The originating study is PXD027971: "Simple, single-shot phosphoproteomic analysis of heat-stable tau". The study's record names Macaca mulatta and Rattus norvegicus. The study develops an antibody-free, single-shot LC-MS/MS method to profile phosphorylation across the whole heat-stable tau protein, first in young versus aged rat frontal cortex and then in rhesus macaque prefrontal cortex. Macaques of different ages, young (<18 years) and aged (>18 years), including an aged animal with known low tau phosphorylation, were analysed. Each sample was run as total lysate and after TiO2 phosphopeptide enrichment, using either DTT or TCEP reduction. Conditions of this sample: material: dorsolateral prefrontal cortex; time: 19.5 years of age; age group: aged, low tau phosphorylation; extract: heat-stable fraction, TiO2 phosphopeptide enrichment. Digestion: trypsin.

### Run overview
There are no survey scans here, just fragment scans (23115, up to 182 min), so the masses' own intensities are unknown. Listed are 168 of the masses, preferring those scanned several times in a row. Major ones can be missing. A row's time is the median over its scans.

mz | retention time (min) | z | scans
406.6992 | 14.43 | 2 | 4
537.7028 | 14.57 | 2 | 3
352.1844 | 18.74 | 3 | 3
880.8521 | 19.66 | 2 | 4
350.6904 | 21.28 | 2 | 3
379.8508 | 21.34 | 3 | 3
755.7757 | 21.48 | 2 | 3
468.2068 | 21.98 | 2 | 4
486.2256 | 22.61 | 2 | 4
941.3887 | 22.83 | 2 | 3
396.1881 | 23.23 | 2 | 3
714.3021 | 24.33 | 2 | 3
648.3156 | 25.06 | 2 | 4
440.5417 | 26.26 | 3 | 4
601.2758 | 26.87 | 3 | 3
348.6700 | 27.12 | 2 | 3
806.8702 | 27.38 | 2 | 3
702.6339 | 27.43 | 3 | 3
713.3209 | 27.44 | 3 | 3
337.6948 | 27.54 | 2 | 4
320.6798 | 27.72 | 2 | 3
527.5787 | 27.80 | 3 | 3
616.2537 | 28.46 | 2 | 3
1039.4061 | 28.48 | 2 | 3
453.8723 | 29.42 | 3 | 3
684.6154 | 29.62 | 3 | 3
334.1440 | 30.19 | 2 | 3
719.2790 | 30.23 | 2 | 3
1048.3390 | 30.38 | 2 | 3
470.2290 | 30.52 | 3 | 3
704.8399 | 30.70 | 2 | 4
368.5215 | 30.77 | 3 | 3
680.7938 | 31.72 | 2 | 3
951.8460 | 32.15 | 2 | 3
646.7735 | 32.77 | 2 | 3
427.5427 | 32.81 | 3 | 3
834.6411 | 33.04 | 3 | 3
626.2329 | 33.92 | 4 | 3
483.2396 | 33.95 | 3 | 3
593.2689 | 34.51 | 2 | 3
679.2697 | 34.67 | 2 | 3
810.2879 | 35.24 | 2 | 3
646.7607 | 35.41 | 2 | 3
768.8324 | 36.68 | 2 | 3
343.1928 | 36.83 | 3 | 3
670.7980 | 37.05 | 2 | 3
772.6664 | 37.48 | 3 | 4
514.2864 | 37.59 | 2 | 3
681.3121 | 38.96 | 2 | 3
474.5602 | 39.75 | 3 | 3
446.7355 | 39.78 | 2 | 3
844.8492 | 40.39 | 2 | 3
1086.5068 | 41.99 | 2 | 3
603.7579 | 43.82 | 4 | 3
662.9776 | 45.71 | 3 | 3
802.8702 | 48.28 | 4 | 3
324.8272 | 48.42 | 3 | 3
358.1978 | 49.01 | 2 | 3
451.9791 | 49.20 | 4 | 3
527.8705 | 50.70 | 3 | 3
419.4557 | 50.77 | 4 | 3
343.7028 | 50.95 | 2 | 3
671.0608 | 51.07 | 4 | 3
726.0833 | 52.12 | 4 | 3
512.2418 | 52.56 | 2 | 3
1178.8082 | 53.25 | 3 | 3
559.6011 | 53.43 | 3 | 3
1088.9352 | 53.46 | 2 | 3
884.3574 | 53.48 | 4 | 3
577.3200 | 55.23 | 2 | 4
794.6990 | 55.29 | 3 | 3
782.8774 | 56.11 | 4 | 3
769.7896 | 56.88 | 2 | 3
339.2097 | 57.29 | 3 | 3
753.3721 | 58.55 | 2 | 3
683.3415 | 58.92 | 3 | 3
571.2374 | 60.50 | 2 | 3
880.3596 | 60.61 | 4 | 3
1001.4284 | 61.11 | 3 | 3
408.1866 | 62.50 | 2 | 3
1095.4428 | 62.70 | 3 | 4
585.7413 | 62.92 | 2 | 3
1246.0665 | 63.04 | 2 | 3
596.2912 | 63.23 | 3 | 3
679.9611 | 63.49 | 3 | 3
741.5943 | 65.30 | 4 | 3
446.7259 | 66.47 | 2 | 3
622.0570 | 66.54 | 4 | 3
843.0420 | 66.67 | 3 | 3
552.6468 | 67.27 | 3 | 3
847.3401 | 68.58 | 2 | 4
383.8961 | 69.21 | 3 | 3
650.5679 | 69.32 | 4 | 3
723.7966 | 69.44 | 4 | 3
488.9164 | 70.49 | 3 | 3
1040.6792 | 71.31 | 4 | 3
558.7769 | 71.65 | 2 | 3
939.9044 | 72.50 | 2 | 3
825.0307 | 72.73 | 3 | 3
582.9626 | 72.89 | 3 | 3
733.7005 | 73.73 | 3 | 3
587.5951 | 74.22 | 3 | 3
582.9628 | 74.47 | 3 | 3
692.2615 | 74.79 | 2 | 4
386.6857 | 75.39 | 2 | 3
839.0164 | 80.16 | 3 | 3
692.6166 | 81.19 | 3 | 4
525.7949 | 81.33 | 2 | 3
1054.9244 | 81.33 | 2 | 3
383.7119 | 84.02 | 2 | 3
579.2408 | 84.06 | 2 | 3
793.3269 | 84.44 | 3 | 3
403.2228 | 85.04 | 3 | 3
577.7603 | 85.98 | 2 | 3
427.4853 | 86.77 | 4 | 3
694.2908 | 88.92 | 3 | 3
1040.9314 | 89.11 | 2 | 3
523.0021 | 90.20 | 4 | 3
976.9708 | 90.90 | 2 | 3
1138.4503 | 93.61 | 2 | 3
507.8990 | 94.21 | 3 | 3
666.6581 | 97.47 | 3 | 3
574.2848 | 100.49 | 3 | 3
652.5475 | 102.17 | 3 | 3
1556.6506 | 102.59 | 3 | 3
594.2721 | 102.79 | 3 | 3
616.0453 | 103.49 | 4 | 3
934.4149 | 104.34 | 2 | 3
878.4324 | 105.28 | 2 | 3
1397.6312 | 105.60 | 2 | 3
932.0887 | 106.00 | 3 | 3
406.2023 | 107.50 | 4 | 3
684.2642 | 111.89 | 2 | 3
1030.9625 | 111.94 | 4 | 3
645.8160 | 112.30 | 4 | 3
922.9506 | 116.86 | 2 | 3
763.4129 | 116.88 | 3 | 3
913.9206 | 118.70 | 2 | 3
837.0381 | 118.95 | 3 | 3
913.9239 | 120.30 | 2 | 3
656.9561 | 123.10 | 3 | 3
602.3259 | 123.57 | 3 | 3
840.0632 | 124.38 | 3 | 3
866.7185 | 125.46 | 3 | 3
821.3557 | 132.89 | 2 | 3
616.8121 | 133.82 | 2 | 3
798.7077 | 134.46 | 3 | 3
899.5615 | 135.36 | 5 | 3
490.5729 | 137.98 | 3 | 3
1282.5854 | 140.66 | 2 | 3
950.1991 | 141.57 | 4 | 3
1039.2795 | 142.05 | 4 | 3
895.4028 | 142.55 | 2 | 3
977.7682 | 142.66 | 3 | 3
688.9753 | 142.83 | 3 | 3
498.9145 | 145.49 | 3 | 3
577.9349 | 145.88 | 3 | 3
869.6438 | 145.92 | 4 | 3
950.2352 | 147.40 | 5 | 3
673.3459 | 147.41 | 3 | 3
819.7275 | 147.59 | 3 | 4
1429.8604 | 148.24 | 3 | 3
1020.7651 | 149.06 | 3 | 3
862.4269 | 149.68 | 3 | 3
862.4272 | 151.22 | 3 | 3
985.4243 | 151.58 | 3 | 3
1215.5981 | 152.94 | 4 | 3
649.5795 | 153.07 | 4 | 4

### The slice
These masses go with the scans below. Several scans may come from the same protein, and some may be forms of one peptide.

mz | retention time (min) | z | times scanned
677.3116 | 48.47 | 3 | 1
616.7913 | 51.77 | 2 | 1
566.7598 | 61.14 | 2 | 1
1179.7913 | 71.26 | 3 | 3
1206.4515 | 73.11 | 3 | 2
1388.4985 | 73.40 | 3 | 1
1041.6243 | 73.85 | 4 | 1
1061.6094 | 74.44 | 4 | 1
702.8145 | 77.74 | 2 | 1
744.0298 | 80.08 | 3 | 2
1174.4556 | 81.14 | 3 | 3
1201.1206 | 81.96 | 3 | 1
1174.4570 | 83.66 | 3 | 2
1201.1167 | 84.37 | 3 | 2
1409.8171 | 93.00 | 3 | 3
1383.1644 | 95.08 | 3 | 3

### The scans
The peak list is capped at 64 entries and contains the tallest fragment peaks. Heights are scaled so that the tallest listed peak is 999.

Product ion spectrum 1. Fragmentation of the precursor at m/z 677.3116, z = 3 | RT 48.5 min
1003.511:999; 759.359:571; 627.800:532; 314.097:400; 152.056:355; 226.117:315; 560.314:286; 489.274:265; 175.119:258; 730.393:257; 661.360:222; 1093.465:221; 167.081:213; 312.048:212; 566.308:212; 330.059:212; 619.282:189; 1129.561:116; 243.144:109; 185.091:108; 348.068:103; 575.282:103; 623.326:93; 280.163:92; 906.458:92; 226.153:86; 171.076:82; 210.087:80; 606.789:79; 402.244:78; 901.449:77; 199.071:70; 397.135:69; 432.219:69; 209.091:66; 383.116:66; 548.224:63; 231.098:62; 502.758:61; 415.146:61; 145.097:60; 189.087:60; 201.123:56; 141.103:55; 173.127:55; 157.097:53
Labelled peaks:
175.119: y1+
402.244: y4+
489.274: y5+
560.314: y6+
661.360: y7+
906.458: y10+
1003.511: y11+
566.308: y12++
623.326: y13++
730.393: y15++
What it could be:
* ASS(ph)EDTLNKPGSTTASGVAR picked at isotope +1 - weak
* AS(ph)SEDTLNKPGSTTASGVAR picked at isotope +1 - weak
Source protein: Sperm antigen with calponin homology and coiled-coil domains 1 (SPECC1, F6YFS0)

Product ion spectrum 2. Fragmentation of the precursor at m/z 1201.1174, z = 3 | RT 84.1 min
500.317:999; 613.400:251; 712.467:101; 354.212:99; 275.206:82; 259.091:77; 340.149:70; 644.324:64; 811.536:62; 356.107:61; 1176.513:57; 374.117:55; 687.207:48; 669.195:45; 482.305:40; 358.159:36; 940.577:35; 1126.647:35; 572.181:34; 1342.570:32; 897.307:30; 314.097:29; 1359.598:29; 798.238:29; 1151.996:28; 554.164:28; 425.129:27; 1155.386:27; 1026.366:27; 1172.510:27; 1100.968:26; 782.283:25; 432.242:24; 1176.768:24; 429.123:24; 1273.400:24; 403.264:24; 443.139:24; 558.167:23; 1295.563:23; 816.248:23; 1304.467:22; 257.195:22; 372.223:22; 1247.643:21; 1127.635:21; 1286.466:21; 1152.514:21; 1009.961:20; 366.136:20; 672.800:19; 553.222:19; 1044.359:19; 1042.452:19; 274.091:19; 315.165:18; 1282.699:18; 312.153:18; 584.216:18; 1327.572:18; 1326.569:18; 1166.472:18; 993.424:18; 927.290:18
Labelled peaks:
275.206: y2+
403.264: y3+
500.317: y4+
613.400: y5+
712.467: y6+
811.536: y7+
940.577: y8+
1126.647: y10+
358.159: b3+
257.195: y2-H2O+
482.305: y4-H2O+
1282.699: y12-H3PO4+
340.149: b3-H2O+
584.216: b5-H2O+
1044.359: b9-H3PO4+
259.091: int EE
354.212: int PQK
356.107: int EED-H2O
374.117: int EED
What it could be:
* EVEEDS(ph)EDEEMSEDEEDDSS(ph)GEEVVIPQKK - very weak
* EVEEDS(ph)EDEEMSEDEEDDS(ph)SGEEVVIPQKK - very weak
* EVEEDSEDEEMS(ph)EDEEDDSS(ph)GEEVVIPQKK - very weak
* EVEEDSEDEEMS(ph)EDEEDDS(ph)SGEEVVIPQKK - very weak
Source protein: Nucleolin (NCL, H9H3Z4), if the peptide is right

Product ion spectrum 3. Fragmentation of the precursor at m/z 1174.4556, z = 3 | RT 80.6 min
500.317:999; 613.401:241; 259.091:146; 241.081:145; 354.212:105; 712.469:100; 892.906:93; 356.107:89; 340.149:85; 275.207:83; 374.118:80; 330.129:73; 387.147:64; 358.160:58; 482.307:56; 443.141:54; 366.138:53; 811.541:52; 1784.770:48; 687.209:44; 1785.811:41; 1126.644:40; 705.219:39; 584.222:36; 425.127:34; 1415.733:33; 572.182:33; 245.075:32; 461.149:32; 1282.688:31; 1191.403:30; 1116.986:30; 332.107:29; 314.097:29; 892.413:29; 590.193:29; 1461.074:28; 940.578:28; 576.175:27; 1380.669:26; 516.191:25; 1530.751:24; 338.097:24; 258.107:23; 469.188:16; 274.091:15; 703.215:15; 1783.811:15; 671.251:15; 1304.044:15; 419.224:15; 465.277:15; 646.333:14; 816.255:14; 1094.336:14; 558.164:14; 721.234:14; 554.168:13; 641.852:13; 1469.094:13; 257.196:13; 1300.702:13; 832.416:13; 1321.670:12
Labelled peaks:
275.207: y2+
500.317: y4+
613.401: y5+
712.469: y6+
811.541: y7+
940.578: y8+
1126.644: y10+
1300.702: y12+
1415.733: y13+
1530.751: y14+
358.160: b3+
1191.403: b10+
257.196: y2-H2O+
482.307: y4-H2O+
1282.688: y12-H2O+
641.852: y12-H2O++
1116.986: y20-H3PO4++
1469.094: y26-H3PO4++
340.149: b3-H2O+
469.188: b4-H2O+
584.222: b5-H2O+
671.251: b6-H2O+
241.081: int EE-H2O
245.075: int ED
259.091: int EE
314.097: int EDS-H2O
332.107: int EDS
354.212: int PQK
356.107: int EED-H2O
374.118: int EED
461.149: int EEDS
What it could be:
* EVEEDSEDEEMS(ph)EDEEDDSSGEEVVIPQKK - moderate
* EVEEDSEDEEMSEDEEDDSS(ph)GEEVVIPQKK - very weak
Source protein: Nucleolin (NCL, H9H3Z4), if the peptide is right

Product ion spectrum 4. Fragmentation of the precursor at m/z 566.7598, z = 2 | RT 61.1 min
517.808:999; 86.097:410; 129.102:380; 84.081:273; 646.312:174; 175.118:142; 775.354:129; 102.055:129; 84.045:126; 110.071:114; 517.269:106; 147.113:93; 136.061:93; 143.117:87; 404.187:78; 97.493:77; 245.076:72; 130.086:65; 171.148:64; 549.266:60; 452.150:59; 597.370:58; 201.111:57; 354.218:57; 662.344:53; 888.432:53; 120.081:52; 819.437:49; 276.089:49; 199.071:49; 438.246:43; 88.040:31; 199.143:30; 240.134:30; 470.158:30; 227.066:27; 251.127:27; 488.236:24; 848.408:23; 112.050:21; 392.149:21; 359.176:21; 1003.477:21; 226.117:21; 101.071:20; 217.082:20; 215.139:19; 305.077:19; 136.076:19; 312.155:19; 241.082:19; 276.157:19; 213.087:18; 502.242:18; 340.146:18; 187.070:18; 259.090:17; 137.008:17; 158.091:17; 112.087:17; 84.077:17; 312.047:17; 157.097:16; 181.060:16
Labelled peaks:
175.118: y1+
404.187: y3+
517.269: y4+
646.312: y5+
775.354: y6+
888.432: y7+
1003.477: y8+
502.242: y8++
245.076: b2+
158.091: y1-NH3+
227.066: b2-H2O+
340.146: b3-H2O+
102.055: a1+
217.082: a2+
84.045: immonium E-H2O
86.097: immonium L/I
88.040: immonium D
112.087: immonium R-NH3
What it could be:
* EDLQ(deam)ELNDR - very strong
Source protein: Prelamin-A/C (LMNA, F6W890)

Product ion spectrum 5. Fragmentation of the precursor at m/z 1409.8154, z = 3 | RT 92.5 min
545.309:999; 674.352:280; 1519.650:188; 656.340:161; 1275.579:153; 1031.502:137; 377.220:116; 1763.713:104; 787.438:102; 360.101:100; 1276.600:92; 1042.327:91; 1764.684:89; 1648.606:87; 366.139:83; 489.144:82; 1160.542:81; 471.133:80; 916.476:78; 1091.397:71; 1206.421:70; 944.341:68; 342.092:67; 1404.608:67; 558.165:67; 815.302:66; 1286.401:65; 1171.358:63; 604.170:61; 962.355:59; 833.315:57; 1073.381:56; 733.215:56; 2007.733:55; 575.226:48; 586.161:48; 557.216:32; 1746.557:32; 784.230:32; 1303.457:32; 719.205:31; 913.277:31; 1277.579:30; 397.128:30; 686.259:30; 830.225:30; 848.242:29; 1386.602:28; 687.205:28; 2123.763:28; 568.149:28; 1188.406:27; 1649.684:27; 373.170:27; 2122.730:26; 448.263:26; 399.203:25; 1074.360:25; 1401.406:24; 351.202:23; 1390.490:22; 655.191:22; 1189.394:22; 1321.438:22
Labelled peaks:
377.220: y3+
448.263: y4+
545.309: y5+
674.352: y6+
787.438: y7+
916.476: y8+
1031.502: y9+
1160.542: y10+
1275.579: y11+
1404.608: y12+
1519.650: y13+
1763.713: y15+
373.170: b3+
655.191: b5+
784.230: b6+
913.277: b7+
1042.327: b8+
1171.358: b9+
1286.401: b10+
1401.406: b11+
1746.557: b14+
656.340: y6-H2O+
1386.602: y12-H2O+
557.216: b5-H3PO4+
686.259: b6-H3PO4+
815.302: b7-H3PO4+
944.341: b8-H3PO4+
1073.381: b9-H3PO4+
1188.406: b10-H3PO4+
1303.457: b11-H3PO4+
1390.490: b12-H3PO4+
342.092: int EDD-H2O
360.101: int EDD
399.203: int PAVM
489.144: int EEDD
What it could be:
* KEDS(ph)DEEEEDDSEEDDEDDEDEDEDEDEIEPAVMK - moderate
* KEDSDEEEEDDS(ph)EEDDEDDEDEDEDEDEIEPAVMK - very weak
Source protein: Nucleolin (NCL, H9H3Z4)

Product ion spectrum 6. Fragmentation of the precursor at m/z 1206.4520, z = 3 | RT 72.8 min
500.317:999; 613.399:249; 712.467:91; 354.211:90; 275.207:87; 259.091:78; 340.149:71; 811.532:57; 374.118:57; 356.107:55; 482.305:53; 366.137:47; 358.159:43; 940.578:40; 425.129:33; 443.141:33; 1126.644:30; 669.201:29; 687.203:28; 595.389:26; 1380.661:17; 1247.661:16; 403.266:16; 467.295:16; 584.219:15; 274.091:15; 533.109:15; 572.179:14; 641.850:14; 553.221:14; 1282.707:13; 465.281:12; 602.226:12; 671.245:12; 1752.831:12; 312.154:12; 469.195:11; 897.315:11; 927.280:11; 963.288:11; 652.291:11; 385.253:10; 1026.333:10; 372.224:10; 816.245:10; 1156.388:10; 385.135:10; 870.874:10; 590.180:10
Labelled peaks:
275.207: y2+
403.266: y3+
500.317: y4+
613.399: y5+
712.467: y6+
811.532: y7+
940.578: y8+
1126.644: y10+
1380.661: y12+
358.159: b3+
602.226: b5+
385.253: y3-H2O+
482.305: y4-H2O+
641.850: y12-H3PO4++
340.149: b3-H2O+
469.195: b4-H2O+
584.219: b5-H2O+
671.245: b6-H2O+
259.091: int EE
354.211: int PQK
356.107: int EED-H2O
374.118: int EED
467.295: int IPQK
What it could be:
* EVEEDSEDEEM(ox)S(ph)EDEEDDSS(ph)GEEVVIPQKK - very weak
* EVEEDS(ph)EDEEM(ox)SEDEEDDSS(ph)GEEVVIPQKK - very weak
* EVEEDSEDEEM(ox)S(ph)EDEEDDS(ph)SGEEVVIPQKK - very weak
* EVEEDS(ph)EDEEM(ox)SEDEEDDS(ph)SGEEVVIPQKK - very weak
Source protein: Nucleolin (NCL, H9H3Z4)

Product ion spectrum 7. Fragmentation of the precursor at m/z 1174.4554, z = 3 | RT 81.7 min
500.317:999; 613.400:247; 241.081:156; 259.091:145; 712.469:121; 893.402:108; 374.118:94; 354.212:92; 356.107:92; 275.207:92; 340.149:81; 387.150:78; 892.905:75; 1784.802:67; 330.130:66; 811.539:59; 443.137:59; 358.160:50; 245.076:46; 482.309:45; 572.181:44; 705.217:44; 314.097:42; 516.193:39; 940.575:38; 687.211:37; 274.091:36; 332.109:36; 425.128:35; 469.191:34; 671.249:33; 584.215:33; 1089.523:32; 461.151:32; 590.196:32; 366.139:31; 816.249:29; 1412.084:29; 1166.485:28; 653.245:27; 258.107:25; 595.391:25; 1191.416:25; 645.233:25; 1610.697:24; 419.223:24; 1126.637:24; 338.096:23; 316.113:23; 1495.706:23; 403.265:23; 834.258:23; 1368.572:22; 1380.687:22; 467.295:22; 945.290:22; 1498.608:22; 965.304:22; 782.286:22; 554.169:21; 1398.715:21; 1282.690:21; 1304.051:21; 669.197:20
Labelled peaks:
275.207: y2+
403.265: y3+
500.317: y4+
613.400: y5+
712.469: y6+
811.539: y7+
940.575: y8+
1126.637: y10+
1380.687: y12+
1495.706: y13+
358.160: b3+
1191.416: b10+
482.309: y4-H2O+
1282.690: y12-H3PO4+
340.149: b3-H2O+
469.191: b4-H2O+
584.215: b5-H2O+
671.249: b6-H2O+
241.081: int EE-H2O
245.076: int ED
259.091: int EE
314.097: int EDS-H2O
316.113: int GEE
332.109: int EDS
354.212: int PQK
356.107: int EED-H2O
374.118: int EED
461.151: int EEDS
467.295: int IPQK
What it could be:
* EVEEDSEDEEMSEDEEDDS(ph)SGEEVVIPQKK - weak
* EVEEDSEDEEMSEDEEDDSS(ph)GEEVVIPQKK - weak
Source protein: Nucleolin (NCL, H9H3Z4)

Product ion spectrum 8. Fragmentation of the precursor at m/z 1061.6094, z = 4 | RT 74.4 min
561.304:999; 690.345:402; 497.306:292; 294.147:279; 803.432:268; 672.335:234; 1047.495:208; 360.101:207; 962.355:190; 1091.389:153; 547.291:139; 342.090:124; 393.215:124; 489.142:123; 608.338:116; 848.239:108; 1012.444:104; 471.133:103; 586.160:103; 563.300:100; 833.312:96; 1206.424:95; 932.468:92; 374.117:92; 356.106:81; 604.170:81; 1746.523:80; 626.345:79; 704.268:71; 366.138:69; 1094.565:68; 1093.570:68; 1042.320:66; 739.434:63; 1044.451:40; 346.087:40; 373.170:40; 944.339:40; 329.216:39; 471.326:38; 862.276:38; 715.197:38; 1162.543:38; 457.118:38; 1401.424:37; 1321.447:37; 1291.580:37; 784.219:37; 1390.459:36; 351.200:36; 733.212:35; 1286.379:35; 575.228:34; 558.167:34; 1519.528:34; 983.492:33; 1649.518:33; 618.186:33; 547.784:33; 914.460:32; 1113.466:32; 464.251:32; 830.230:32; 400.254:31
Labelled peaks:
294.147: y2+
393.215: y3+
464.251: y4+
561.304: y5+
690.345: y6+
803.432: y7+
932.468: y8+
1047.495: y9+
373.170: b3+
575.228: b5+
704.268: b6+
833.312: b7+
962.355: b8+
1091.389: b9+
1206.424: b10+
1321.447: b11+
1746.523: b14+
329.216: y3-CH4SO+
400.254: y4-CH4SO+
497.306: y5-CH4SO+
626.345: y6-CH4SO+
672.335: y6-H2O+
739.434: y7-CH4SO+
914.460: y8-H2O+
944.339: b8-H2O+
1390.459: b12-H3PO4+
342.090: int EDD-H2O
356.106: int DEE-H2O
360.101: int EDD
374.117: int DEE
489.142: int EEDD
What it could be:
* KEDSDEEEEDDS(ph)EEDDEDDEDEDEDEDEIEPAVM(ox)K - strong
Source protein: Nucleolin (NCL, H9H3Z4)

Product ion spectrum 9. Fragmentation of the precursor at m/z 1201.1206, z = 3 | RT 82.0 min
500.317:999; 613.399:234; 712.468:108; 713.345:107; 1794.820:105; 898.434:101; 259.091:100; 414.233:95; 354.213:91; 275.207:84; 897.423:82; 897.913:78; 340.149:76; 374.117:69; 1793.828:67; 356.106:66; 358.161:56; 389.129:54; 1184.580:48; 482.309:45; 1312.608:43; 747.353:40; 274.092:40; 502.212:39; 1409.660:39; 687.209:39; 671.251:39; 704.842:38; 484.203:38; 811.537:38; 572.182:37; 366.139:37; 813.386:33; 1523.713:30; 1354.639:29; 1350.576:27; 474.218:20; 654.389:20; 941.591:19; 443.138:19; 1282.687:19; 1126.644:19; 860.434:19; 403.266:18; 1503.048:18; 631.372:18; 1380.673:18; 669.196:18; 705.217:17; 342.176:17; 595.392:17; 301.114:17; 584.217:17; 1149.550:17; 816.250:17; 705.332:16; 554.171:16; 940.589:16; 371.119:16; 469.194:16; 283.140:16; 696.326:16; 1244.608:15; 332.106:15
Labelled peaks:
275.207: y2+
403.266: y3+
500.317: y4+
613.399: y5+
712.468: y6+
811.537: y7+
940.589: y8+
1126.644: y10+
1380.673: y12+
358.161: b3+
482.309: y4-H2O+
1282.687: y12-H3PO4+
340.149: b3-H2O+
469.194: b4-H2O+
584.217: b5-H2O+
671.251: b6-H3PO4+
259.091: int EE
332.106: int SED
354.213: int PQK
356.106: int EED-H2O
374.117: int EED
What it could be:
* EVEEDS(ph)EDEEMSEDEEDDSS(ph)GEEVVIPQKK - very weak
* EVEEDSEDEEMS(ph)EDEEDDSS(ph)GEEVVIPQKK - very weak
* EVEEDS(ph)EDEEMSEDEEDDS(ph)SGEEVVIPQKK - very weak
* EVEEDSEDEEMS(ph)EDEEDDS(ph)SGEEVVIPQKK - very weak
Source protein: Nucleolin (NCL, H9H3Z4)

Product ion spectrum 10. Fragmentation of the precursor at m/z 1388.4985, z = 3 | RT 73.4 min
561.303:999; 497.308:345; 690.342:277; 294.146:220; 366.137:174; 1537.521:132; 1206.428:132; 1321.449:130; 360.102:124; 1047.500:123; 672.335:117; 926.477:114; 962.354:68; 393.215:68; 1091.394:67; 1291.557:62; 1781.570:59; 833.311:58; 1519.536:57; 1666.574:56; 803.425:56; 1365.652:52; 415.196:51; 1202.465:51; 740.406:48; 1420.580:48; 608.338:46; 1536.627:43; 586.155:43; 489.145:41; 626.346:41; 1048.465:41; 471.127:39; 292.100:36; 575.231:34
Against scan 8, the neutral mass is about 79.93 Da lighter. Recurring here: that scan's b10+, b11+, y2+, y3+, y5+, y6+, y7+ and y9+. Moved by the same mass: that scan's b14+ to 1666.574.
Labelled peaks:
294.146: y2+
393.215: y3+
561.303: y5+
690.342: y6+
803.425: y7+
1047.500: y9+
1291.557: y11+
575.231: b5+
833.311: b7+
962.354: b8+
1091.394: b9+
1206.428: b10+
1321.449: b11+
1537.521: b13+
1666.574: b14+
1781.570: b15+
497.308: y5-CH4SO+
626.346: y6-CH4SO+
672.335: y6-H2O+
360.102: int EDD
415.196: int PAVM(ox)
489.145: int EEDD
What it could be:
* KEDSDEEEEDDSEEDDEDDEDEDEDEDEIEPAVM(ox)K - strong
Source protein: Nucleolin (NCL, H9H3Z4)

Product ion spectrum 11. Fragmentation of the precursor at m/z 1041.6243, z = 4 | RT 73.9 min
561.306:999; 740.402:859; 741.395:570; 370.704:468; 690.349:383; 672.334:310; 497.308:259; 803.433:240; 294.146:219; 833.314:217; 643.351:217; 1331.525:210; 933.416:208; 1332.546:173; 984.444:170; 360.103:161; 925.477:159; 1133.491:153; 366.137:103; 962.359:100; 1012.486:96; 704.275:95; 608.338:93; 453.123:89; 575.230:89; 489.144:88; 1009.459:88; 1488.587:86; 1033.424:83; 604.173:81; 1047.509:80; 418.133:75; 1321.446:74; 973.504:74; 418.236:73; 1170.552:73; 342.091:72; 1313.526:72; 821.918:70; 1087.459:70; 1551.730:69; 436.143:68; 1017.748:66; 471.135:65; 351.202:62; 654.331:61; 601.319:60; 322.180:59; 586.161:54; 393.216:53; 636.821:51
The same neutral mass as scan 10, at another charge and at about the same time. Recurring here: scan 10's b8+, b11+, y2+, y3+, y5+, y6+, y7+ and y9+.
Labelled peaks:
294.146: y2+
393.216: y3+
561.306: y5+
690.349: y6+
803.433: y7+
1047.509: y9+
575.230: b5+
704.275: b6+
833.314: b7+
962.359: b8+
1321.446: b11+
497.308: y5-CH4SO+
672.334: y6-H2O+
342.091: int EDD-H2O
360.103: int EDD
489.144: int EEDD
What it could be:
* KEDSDEEEEDDSEEDDEDDEDEDEDEDEIEPAVM(ox)K - strong
Source protein: Nucleolin (NCL, H9H3Z4)

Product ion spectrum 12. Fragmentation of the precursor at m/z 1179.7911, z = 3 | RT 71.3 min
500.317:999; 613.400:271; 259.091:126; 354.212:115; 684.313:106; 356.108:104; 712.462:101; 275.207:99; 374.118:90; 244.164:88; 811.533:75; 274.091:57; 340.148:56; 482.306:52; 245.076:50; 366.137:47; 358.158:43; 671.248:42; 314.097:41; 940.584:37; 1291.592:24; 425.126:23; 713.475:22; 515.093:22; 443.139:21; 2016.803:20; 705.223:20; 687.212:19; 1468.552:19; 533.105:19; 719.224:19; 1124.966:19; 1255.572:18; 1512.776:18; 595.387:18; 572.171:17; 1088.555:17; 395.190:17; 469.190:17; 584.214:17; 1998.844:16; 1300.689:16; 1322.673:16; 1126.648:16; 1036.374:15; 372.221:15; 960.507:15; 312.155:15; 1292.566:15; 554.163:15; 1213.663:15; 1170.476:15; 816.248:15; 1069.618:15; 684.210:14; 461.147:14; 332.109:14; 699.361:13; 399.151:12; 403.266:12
Labelled peaks:
275.207: y2+
403.266: y3+
500.317: y4+
613.400: y5+
712.462: y6+
811.533: y7+
940.584: y8+
1069.618: y9+
1126.648: y10+
1213.663: y11+
1468.552: y25++
358.158: b3+
482.306: y4-H2O+
699.361: y13-H3PO4++
1512.776: y14-H3PO4+
1124.966: y20-H3PO4++
340.148: b3-H2O+
469.190: b4-H2O+
584.214: b5-H2O+
671.248: b6-H2O+
245.076: int ED
259.091: int EE
314.097: int EDS-H2O
332.109: int EDS
354.212: int PQK
356.108: int EED-H2O
374.118: int EED
461.147: int EEDS
What it could be:
* EVEEDSEDEEM(ox)SEDEEDDS(ph)SGEEVVIPQKK - weak
* EVEEDSEDEEM(ox)S(ph)EDEEDDSSGEEVVIPQKK - very weak
* EVEEDS(ph)EDEEM(ox)SEDEEDDSSGEEVVIPQKK - very weak
Source protein: Nucleolin (NCL, H9H3Z4)

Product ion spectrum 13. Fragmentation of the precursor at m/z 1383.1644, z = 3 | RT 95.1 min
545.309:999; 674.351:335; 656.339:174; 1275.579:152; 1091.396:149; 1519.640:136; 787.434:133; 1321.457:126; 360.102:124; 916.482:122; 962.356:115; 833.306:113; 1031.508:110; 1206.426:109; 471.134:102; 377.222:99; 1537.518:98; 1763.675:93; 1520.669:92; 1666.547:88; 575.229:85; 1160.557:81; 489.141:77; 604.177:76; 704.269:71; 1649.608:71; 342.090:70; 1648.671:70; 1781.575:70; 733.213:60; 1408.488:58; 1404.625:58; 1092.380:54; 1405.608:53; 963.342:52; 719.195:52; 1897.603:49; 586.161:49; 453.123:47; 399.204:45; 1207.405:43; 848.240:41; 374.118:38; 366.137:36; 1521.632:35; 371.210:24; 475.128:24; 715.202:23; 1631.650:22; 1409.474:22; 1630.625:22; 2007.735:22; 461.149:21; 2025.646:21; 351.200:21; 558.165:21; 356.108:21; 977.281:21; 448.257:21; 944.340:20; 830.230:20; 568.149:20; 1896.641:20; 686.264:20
Compared with scan 11, the neutral mass is about 16.00 Da lighter. The peaks in common include that scan's b5+, b6+, b7+, b8+ and b11+. Moved by the same mass: scan 11's y3+ to 377.222, y5+ to 545.309, y6+ to 674.351, y7+ to 787.434, y9+ to 1031.508.
Labelled peaks:
377.222: y3+
448.257: y4+
545.309: y5+
674.351: y6+
787.434: y7+
916.482: y8+
1031.508: y9+
1160.557: y10+
1275.579: y11+
1404.625: y12+
1519.640: y13+
1648.671: y14+
575.229: b5+
704.269: b6+
833.306: b7+
962.356: b8+
1091.396: b9+
1206.426: b10+
1321.457: b11+
1408.488: b12+
1537.518: b13+
1666.547: b14+
1781.575: b15+
1896.641: b16+
2025.646: b17+
656.339: y6-H2O+
1631.650: y14-NH3+
686.264: b6-H2O+
944.340: b8-H2O+
342.090: int EDD-H2O
356.108: int DEE-H2O
360.102: int EDD
374.118: int DEE
399.204: int PAVM
461.149: int SDEE
475.128: int DDED
489.141: int EEDD
What it could be:
* KEDSDEEEEDDSEEDDEDDEDEDEDEDEIEPAVMK - very strong
Source protein: Nucleolin (NCL, H9H3Z4)

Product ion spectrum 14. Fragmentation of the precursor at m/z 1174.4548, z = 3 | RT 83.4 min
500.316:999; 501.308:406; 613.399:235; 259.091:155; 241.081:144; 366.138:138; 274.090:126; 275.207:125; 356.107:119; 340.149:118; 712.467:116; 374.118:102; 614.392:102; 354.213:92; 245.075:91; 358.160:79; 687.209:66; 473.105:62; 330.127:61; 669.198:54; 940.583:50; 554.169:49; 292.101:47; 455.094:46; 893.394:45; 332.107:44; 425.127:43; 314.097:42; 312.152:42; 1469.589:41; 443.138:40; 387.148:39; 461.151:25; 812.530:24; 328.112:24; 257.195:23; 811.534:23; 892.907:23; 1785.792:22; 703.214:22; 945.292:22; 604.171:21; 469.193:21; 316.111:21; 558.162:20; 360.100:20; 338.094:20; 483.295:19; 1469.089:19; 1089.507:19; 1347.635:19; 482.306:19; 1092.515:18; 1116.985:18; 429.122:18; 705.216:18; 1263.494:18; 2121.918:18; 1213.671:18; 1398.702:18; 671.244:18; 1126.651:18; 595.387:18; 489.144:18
Labelled peaks:
275.207: y2+
500.316: y4+
613.399: y5+
712.467: y6+
811.534: y7+
940.583: y8+
1126.651: y10+
1213.671: y11+
358.160: b3+
257.195: y2-H2O+
482.306: y4-H2O+
483.295: y4-NH3+
1398.702: y13-NH3+
1116.985: y20-H3PO4++
1469.089: y26-H3PO4++
340.149: b3-H2O+
469.193: b4-H2O+
671.244: b6-H2O+
241.081: int EE-H2O
245.075: int ED
259.091: int EE
314.097: int EDS-H2O
316.111: int GEE
332.107: int EDS
354.213: int PQK
356.107: int EED-H2O
360.100: int EDD
374.118: int EED
461.151: int EEDS
489.144: int DEED
1469.589: y26-H3PO4++ isotope
What it could be:
* EVEEDSEDEEMS(ph)EDEEDDSSGEEVVIPQKK - weak
* EVEEDSEDEEMSEDEEDDS(ph)SGEEVVIPQKK - very weak
* EVEEDS(ph)EDEEMSEDEEDDSSGEEVVIPQKK - very weak
Source protein: Nucleolin (NCL, H9H3Z4)

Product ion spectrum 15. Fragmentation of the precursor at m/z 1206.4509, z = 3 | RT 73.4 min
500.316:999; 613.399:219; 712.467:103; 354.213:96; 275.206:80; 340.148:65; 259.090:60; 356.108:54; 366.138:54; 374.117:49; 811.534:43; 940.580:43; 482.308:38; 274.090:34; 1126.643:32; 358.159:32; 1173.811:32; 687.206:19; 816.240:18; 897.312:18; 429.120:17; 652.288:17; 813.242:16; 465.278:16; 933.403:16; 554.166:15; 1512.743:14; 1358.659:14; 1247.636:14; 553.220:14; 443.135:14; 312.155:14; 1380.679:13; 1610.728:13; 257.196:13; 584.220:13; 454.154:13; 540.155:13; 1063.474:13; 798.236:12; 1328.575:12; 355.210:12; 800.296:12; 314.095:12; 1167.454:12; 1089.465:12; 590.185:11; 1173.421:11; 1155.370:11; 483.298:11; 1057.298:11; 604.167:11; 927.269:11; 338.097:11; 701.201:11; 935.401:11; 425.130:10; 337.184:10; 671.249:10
Labelled peaks:
275.206: y2+
500.316: y4+
613.399: y5+
712.467: y6+
811.534: y7+
940.580: y8+
1126.643: y10+
1380.679: y12+
1610.728: y14+
358.159: b3+
257.196: y2-H2O+
482.308: y4-H2O+
1512.743: y14-H3PO4+
340.148: b3-H2O+
584.220: b5-H2O+
671.249: b6-H3PO4+
800.296: b7-H3PO4+
259.090: int EE
354.213: int PQK
356.108: int EED-H2O
374.117: int EED
What it could be:
* EVEEDS(ph)EDEEM(ox)SEDEEDDSS(ph)GEEVVIPQKK - very weak
* EVEEDS(ph)EDEEM(ox)SEDEEDDS(ph)SGEEVVIPQKK - very weak
* EVEEDSEDEEM(ox)S(ph)EDEEDDSS(ph)GEEVVIPQKK - very weak
* EVEEDSEDEEM(ox)S(ph)EDEEDDS(ph)SGEEVVIPQKK - very weak
Source protein: Nucleolin (NCL, H9H3Z4)

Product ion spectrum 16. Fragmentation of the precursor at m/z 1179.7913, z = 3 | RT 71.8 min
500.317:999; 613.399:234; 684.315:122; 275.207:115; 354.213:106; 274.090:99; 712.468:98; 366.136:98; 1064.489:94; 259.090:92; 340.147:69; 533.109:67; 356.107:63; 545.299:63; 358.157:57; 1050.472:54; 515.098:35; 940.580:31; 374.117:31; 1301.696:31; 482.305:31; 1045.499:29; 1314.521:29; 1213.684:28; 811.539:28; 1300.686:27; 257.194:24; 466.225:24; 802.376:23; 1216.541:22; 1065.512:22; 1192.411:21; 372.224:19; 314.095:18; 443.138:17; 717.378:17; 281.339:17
Labelled peaks:
275.207: y2+
500.317: y4+
613.399: y5+
712.468: y6+
811.539: y7+
940.580: y8+
1213.684: y11+
1300.686: y12+
358.157: b3+
257.194: y2-H2O+
482.305: y4-H2O+
340.147: b3-H2O+
259.090: int EE
354.213: int PQK
356.107: int EED-H2O
374.117: int EED
1301.696: y12+ isotope
What it could be:
* EVEEDS(ph)EDEEM(ox)SEDEEDDSSGEEVVIPQKK - weak
* EVEEDSEDEEM(ox)S(ph)EDEEDDSSGEEVVIPQKK - very weak
* EVEEDSEDEEM(ox)SEDEEDDS(ph)SGEEVVIPQKK - very weak
Source protein: Nucleolin (NCL, H9H3Z4)

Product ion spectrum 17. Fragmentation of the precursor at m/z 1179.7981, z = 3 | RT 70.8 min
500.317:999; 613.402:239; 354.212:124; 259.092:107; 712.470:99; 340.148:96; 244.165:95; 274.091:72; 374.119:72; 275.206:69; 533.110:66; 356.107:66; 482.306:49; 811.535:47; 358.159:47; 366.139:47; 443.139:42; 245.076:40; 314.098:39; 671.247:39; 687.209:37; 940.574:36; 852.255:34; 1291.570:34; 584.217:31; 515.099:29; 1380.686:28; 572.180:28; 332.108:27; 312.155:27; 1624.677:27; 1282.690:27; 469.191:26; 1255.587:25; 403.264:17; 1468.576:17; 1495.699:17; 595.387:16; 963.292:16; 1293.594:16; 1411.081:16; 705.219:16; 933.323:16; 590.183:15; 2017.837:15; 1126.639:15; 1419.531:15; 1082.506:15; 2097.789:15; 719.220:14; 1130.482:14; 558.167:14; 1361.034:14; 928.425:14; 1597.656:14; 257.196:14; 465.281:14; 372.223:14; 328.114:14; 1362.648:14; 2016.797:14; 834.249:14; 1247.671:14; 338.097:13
Labelled peaks:
275.206: y2+
403.264: y3+
500.317: y4+
613.402: y5+
712.470: y6+
811.535: y7+
940.574: y8+
1126.639: y10+
1380.686: y12+
1495.699: y13+
1468.576: y25++
358.159: b3+
933.323: b8+
257.196: y2-H2O+
482.306: y4-H2O+
1282.690: y12-H3PO4+
1362.648: y12-H2O+
340.148: b3-H2O+
469.191: b4-H2O+
584.217: b5-H2O+
671.247: b6-H2O+
245.076: int ED
259.092: int EE
314.098: int EDS-H2O
332.108: int EDS
354.212: int PQK
356.107: int EED-H2O
374.119: int EED
What it could be:
* EVEEDSEDEEM(ox)SEDEEDDSS(ph)GEEVVIPQKK - weak
* EVEEDSEDEEM(ox)SEDEEDDS(ph)SGEEVVIPQKK - weak
Source protein: Nucleolin (NCL, H9H3Z4)

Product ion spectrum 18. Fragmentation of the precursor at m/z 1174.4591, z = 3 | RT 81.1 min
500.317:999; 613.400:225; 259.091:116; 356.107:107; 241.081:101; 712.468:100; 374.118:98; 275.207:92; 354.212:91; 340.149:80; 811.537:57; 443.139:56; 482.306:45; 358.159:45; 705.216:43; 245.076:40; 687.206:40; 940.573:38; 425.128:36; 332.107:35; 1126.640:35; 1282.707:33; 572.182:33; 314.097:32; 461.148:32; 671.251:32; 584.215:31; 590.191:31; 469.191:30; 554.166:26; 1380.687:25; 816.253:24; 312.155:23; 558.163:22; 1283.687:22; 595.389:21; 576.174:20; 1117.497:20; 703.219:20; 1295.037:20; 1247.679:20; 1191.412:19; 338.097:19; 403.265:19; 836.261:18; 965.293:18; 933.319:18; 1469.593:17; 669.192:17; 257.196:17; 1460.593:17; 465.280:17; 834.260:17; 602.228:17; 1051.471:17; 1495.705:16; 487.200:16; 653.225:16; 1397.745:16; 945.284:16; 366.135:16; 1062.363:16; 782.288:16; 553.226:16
Labelled peaks:
275.207: y2+
403.265: y3+
500.317: y4+
613.400: y5+
712.468: y6+
811.537: y7+
940.573: y8+
1126.640: y10+
1495.705: y13+
358.159: b3+
487.200: b4+
602.228: b5+
1062.363: b9+
1191.412: b10+
257.196: y2-H2O+
482.306: y4-H2O+
1051.471: y19-H3PO4++
340.149: b3-H2O+
469.191: b4-H2O+
584.215: b5-H2O+
671.251: b6-H2O+
241.081: int EE-H2O
245.076: int ED
259.091: int EE
314.097: int EDS-H2O
332.107: int EDS
354.212: int PQK
356.107: int EED-H2O
374.118: int EED
461.148: int EEDS
What it could be:
* EVEEDSEDEEMSEDEEDDS(ph)SGEEVVIPQKK - weak
* EVEEDSEDEEMSEDEEDDSS(ph)GEEVVIPQKK - weak
Source protein: Nucleolin (NCL, H9H3Z4)

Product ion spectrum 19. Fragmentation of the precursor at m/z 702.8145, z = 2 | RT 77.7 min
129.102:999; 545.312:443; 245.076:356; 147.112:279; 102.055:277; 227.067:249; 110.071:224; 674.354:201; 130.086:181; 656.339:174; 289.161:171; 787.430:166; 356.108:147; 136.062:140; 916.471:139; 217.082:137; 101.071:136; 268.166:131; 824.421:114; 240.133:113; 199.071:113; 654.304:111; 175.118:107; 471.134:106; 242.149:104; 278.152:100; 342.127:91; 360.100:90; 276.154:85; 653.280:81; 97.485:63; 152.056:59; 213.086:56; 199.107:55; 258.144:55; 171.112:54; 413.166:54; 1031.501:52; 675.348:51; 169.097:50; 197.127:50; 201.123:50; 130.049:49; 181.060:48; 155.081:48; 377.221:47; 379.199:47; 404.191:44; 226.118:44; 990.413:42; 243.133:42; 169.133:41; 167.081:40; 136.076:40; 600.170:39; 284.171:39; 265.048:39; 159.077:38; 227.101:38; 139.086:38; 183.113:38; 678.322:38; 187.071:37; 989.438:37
Against scan 13, this peptide measures about 2742.86 Da lighter. Shared peaks include scan 13's y3+, y5+, y6+, y7+, y8+ and y9+.
Labelled peaks:
147.112: y1+
278.152: y2+
377.221: y3+
545.312: y5+
674.354: y6+
787.430: y7+
916.471: y8+
1031.501: y9+
245.076: b2+
129.102: y1-H2O+
130.086: y1-NH3+
656.339: y6-H2O+
227.067: b2-H2O+
356.108: b3-H2O+
471.134: b4-H2O+
600.170: b5-H2O+
102.055: a1+
217.082: a2+
169.097: int PA
171.112: int AV
199.107: int EP-CO
227.101: int EP
243.133: int EI
268.166: int PAV
360.100: int DED
What it could be:
* EDEDEIEPAVMK - very strong
Source protein: Nucleolin (NCL, H9H3Z4)

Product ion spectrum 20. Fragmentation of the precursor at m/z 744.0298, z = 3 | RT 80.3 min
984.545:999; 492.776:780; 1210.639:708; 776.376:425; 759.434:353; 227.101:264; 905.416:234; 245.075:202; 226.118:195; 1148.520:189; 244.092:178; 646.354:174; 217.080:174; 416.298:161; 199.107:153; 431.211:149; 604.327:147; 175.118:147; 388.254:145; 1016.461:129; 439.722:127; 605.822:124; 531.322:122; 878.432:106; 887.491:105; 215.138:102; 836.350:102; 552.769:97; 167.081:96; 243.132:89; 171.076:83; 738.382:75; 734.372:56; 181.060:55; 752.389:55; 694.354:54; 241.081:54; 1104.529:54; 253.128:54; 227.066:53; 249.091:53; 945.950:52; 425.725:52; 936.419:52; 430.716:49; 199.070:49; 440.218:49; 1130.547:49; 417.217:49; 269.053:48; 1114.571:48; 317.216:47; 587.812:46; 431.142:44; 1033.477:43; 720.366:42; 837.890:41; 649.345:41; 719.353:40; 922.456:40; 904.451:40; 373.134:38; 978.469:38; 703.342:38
Labelled peaks:
175.118: y1+
416.298: y3+
531.322: y4+
646.354: y5+
759.434: y6+
887.491: y7+
984.545: y8+
492.776: y8++
1210.639: y10+
605.822: y10++
649.345: y11++
269.053: b2+
836.350: b7+
171.076: b2-H3PO4+
738.382: b7-H3PO4+
922.456: b9-H3PO4+
199.107: int PE-CO
226.118: int PQ
227.101: int PE
What it could be:
* TS(ph)PLKDNPSPEPQLDDIKR - strong
* T(ph)SPLKDNPSPEPQLDDIKR - very weak
Source protein: Transcription elongation factor Eaf N-terminal domain-containing protein (EAF1, G7MJV9)

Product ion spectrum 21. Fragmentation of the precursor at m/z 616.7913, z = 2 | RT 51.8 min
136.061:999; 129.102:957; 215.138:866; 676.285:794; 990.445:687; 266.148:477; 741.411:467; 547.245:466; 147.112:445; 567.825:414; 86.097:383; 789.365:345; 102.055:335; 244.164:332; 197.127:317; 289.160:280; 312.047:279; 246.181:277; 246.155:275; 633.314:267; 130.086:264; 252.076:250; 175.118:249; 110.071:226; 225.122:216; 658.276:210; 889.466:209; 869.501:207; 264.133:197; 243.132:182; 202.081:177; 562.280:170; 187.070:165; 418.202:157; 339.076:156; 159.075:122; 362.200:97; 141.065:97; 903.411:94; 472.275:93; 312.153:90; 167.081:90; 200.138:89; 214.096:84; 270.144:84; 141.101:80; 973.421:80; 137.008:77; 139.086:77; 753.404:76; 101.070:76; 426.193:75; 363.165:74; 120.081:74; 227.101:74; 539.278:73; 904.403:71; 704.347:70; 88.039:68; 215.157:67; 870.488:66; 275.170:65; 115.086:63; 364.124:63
Labelled peaks:
175.118: y1+
289.160: y2+
418.202: y3+
547.245: y4+
676.285: y5+
789.365: y6+
903.411: y7+
990.445: y8+
243.132: b2+
658.276: y5-H2O+
973.421: y8-NH3+
225.122: b2-H2O+
312.153: b3-H2O+
426.193: b4-H2O+
539.278: b5-H2O+
102.055: a1+
215.138: a2+
86.097: immonium L/I
What it could be:
* ELSNLEEENR - very strong
Source protein: Sperm antigen with calponin homology and coiled-coil domains 1 (SPECC1, F6YFS0)

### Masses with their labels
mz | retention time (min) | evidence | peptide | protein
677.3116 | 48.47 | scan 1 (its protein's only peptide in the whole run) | ASS(ph)EDTLNKPGSTTASGVAR picked at isotope +1 (site uncertain) | SPECC1 (rests on one peptide)
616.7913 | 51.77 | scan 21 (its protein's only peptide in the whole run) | ELSNLEEENR | SPECC1 (rests on one peptide)
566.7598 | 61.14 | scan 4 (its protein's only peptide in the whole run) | EDLQ(deam)ELNDR | LMNA (rests on one peptide)
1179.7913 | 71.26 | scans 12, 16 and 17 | EVEEDSEDEEM(ox)SEDEEDDSS(ph)GEEVVIPQKK (site uncertain) | NCL
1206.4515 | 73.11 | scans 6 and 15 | EVEEDSEDEEM(ox)S(ph)EDEEDDSS(ph)GEEVVIPQKK (site uncertain) | NCL
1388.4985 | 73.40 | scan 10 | KEDSDEEEEDDSEEDDEDDEDEDEDEDEIEPAVM(ox)K | NCL
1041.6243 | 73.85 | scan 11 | KEDSDEEEEDDSEEDDEDDEDEDEDEDEIEPAVM(ox)K | NCL
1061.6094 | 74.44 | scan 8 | KEDSDEEEEDDS(ph)EEDDEDDEDEDEDEDEIEPAVM(ox)K | NCL
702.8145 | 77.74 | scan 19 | EDEDEIEPAVMK | NCL
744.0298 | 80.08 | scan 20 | TS(ph)PLKDNPSPEPQLDDIKR (site uncertain) | EAF1
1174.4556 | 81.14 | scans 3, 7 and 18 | EVEEDSEDEEMS(ph)EDEEDDSSGEEVVIPQKK (uncertain) | NCL, if the peptide is right
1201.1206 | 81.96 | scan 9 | EVEEDS(ph)EDEEMSEDEEDDSS(ph)GEEVVIPQKK (site uncertain) | NCL
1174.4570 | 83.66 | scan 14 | EVEEDSEDEEMS(ph)EDEEDDSSGEEVVIPQKK (site uncertain) | NCL
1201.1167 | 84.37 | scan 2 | EVEEDS(ph)EDEEMSEDEEDDSS(ph)GEEVVIPQKK (only a guess) | NCL, if the peptide is right
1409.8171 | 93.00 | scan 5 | KEDS(ph)DEEEEDDSEEDDEDDEDEDEDEDEIEPAVMK (site uncertain) | NCL
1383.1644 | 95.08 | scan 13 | KEDSDEEEEDDSEEDDEDDEDEDEDEDEIEPAVMK | NCL

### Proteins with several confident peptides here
- Scans 1 and 21: 2 peptides of Sperm antigen with calponin homology and coiled-coil domains 1 (SPECC1, F6YFS0). These scans cover residues 53-72 and 239-248 of its 1068 residues.
- Scans 5, 6, 7, 8, 9, 10, 11, 12, 13, 14, 15, 16, 17, 18 and 19: 3 peptides of Nucleolin (NCL, H9H3Z4). These scans cover residues 23-52 and 142-176 of its 711 residues. Scans 2 and 3 may belong here too.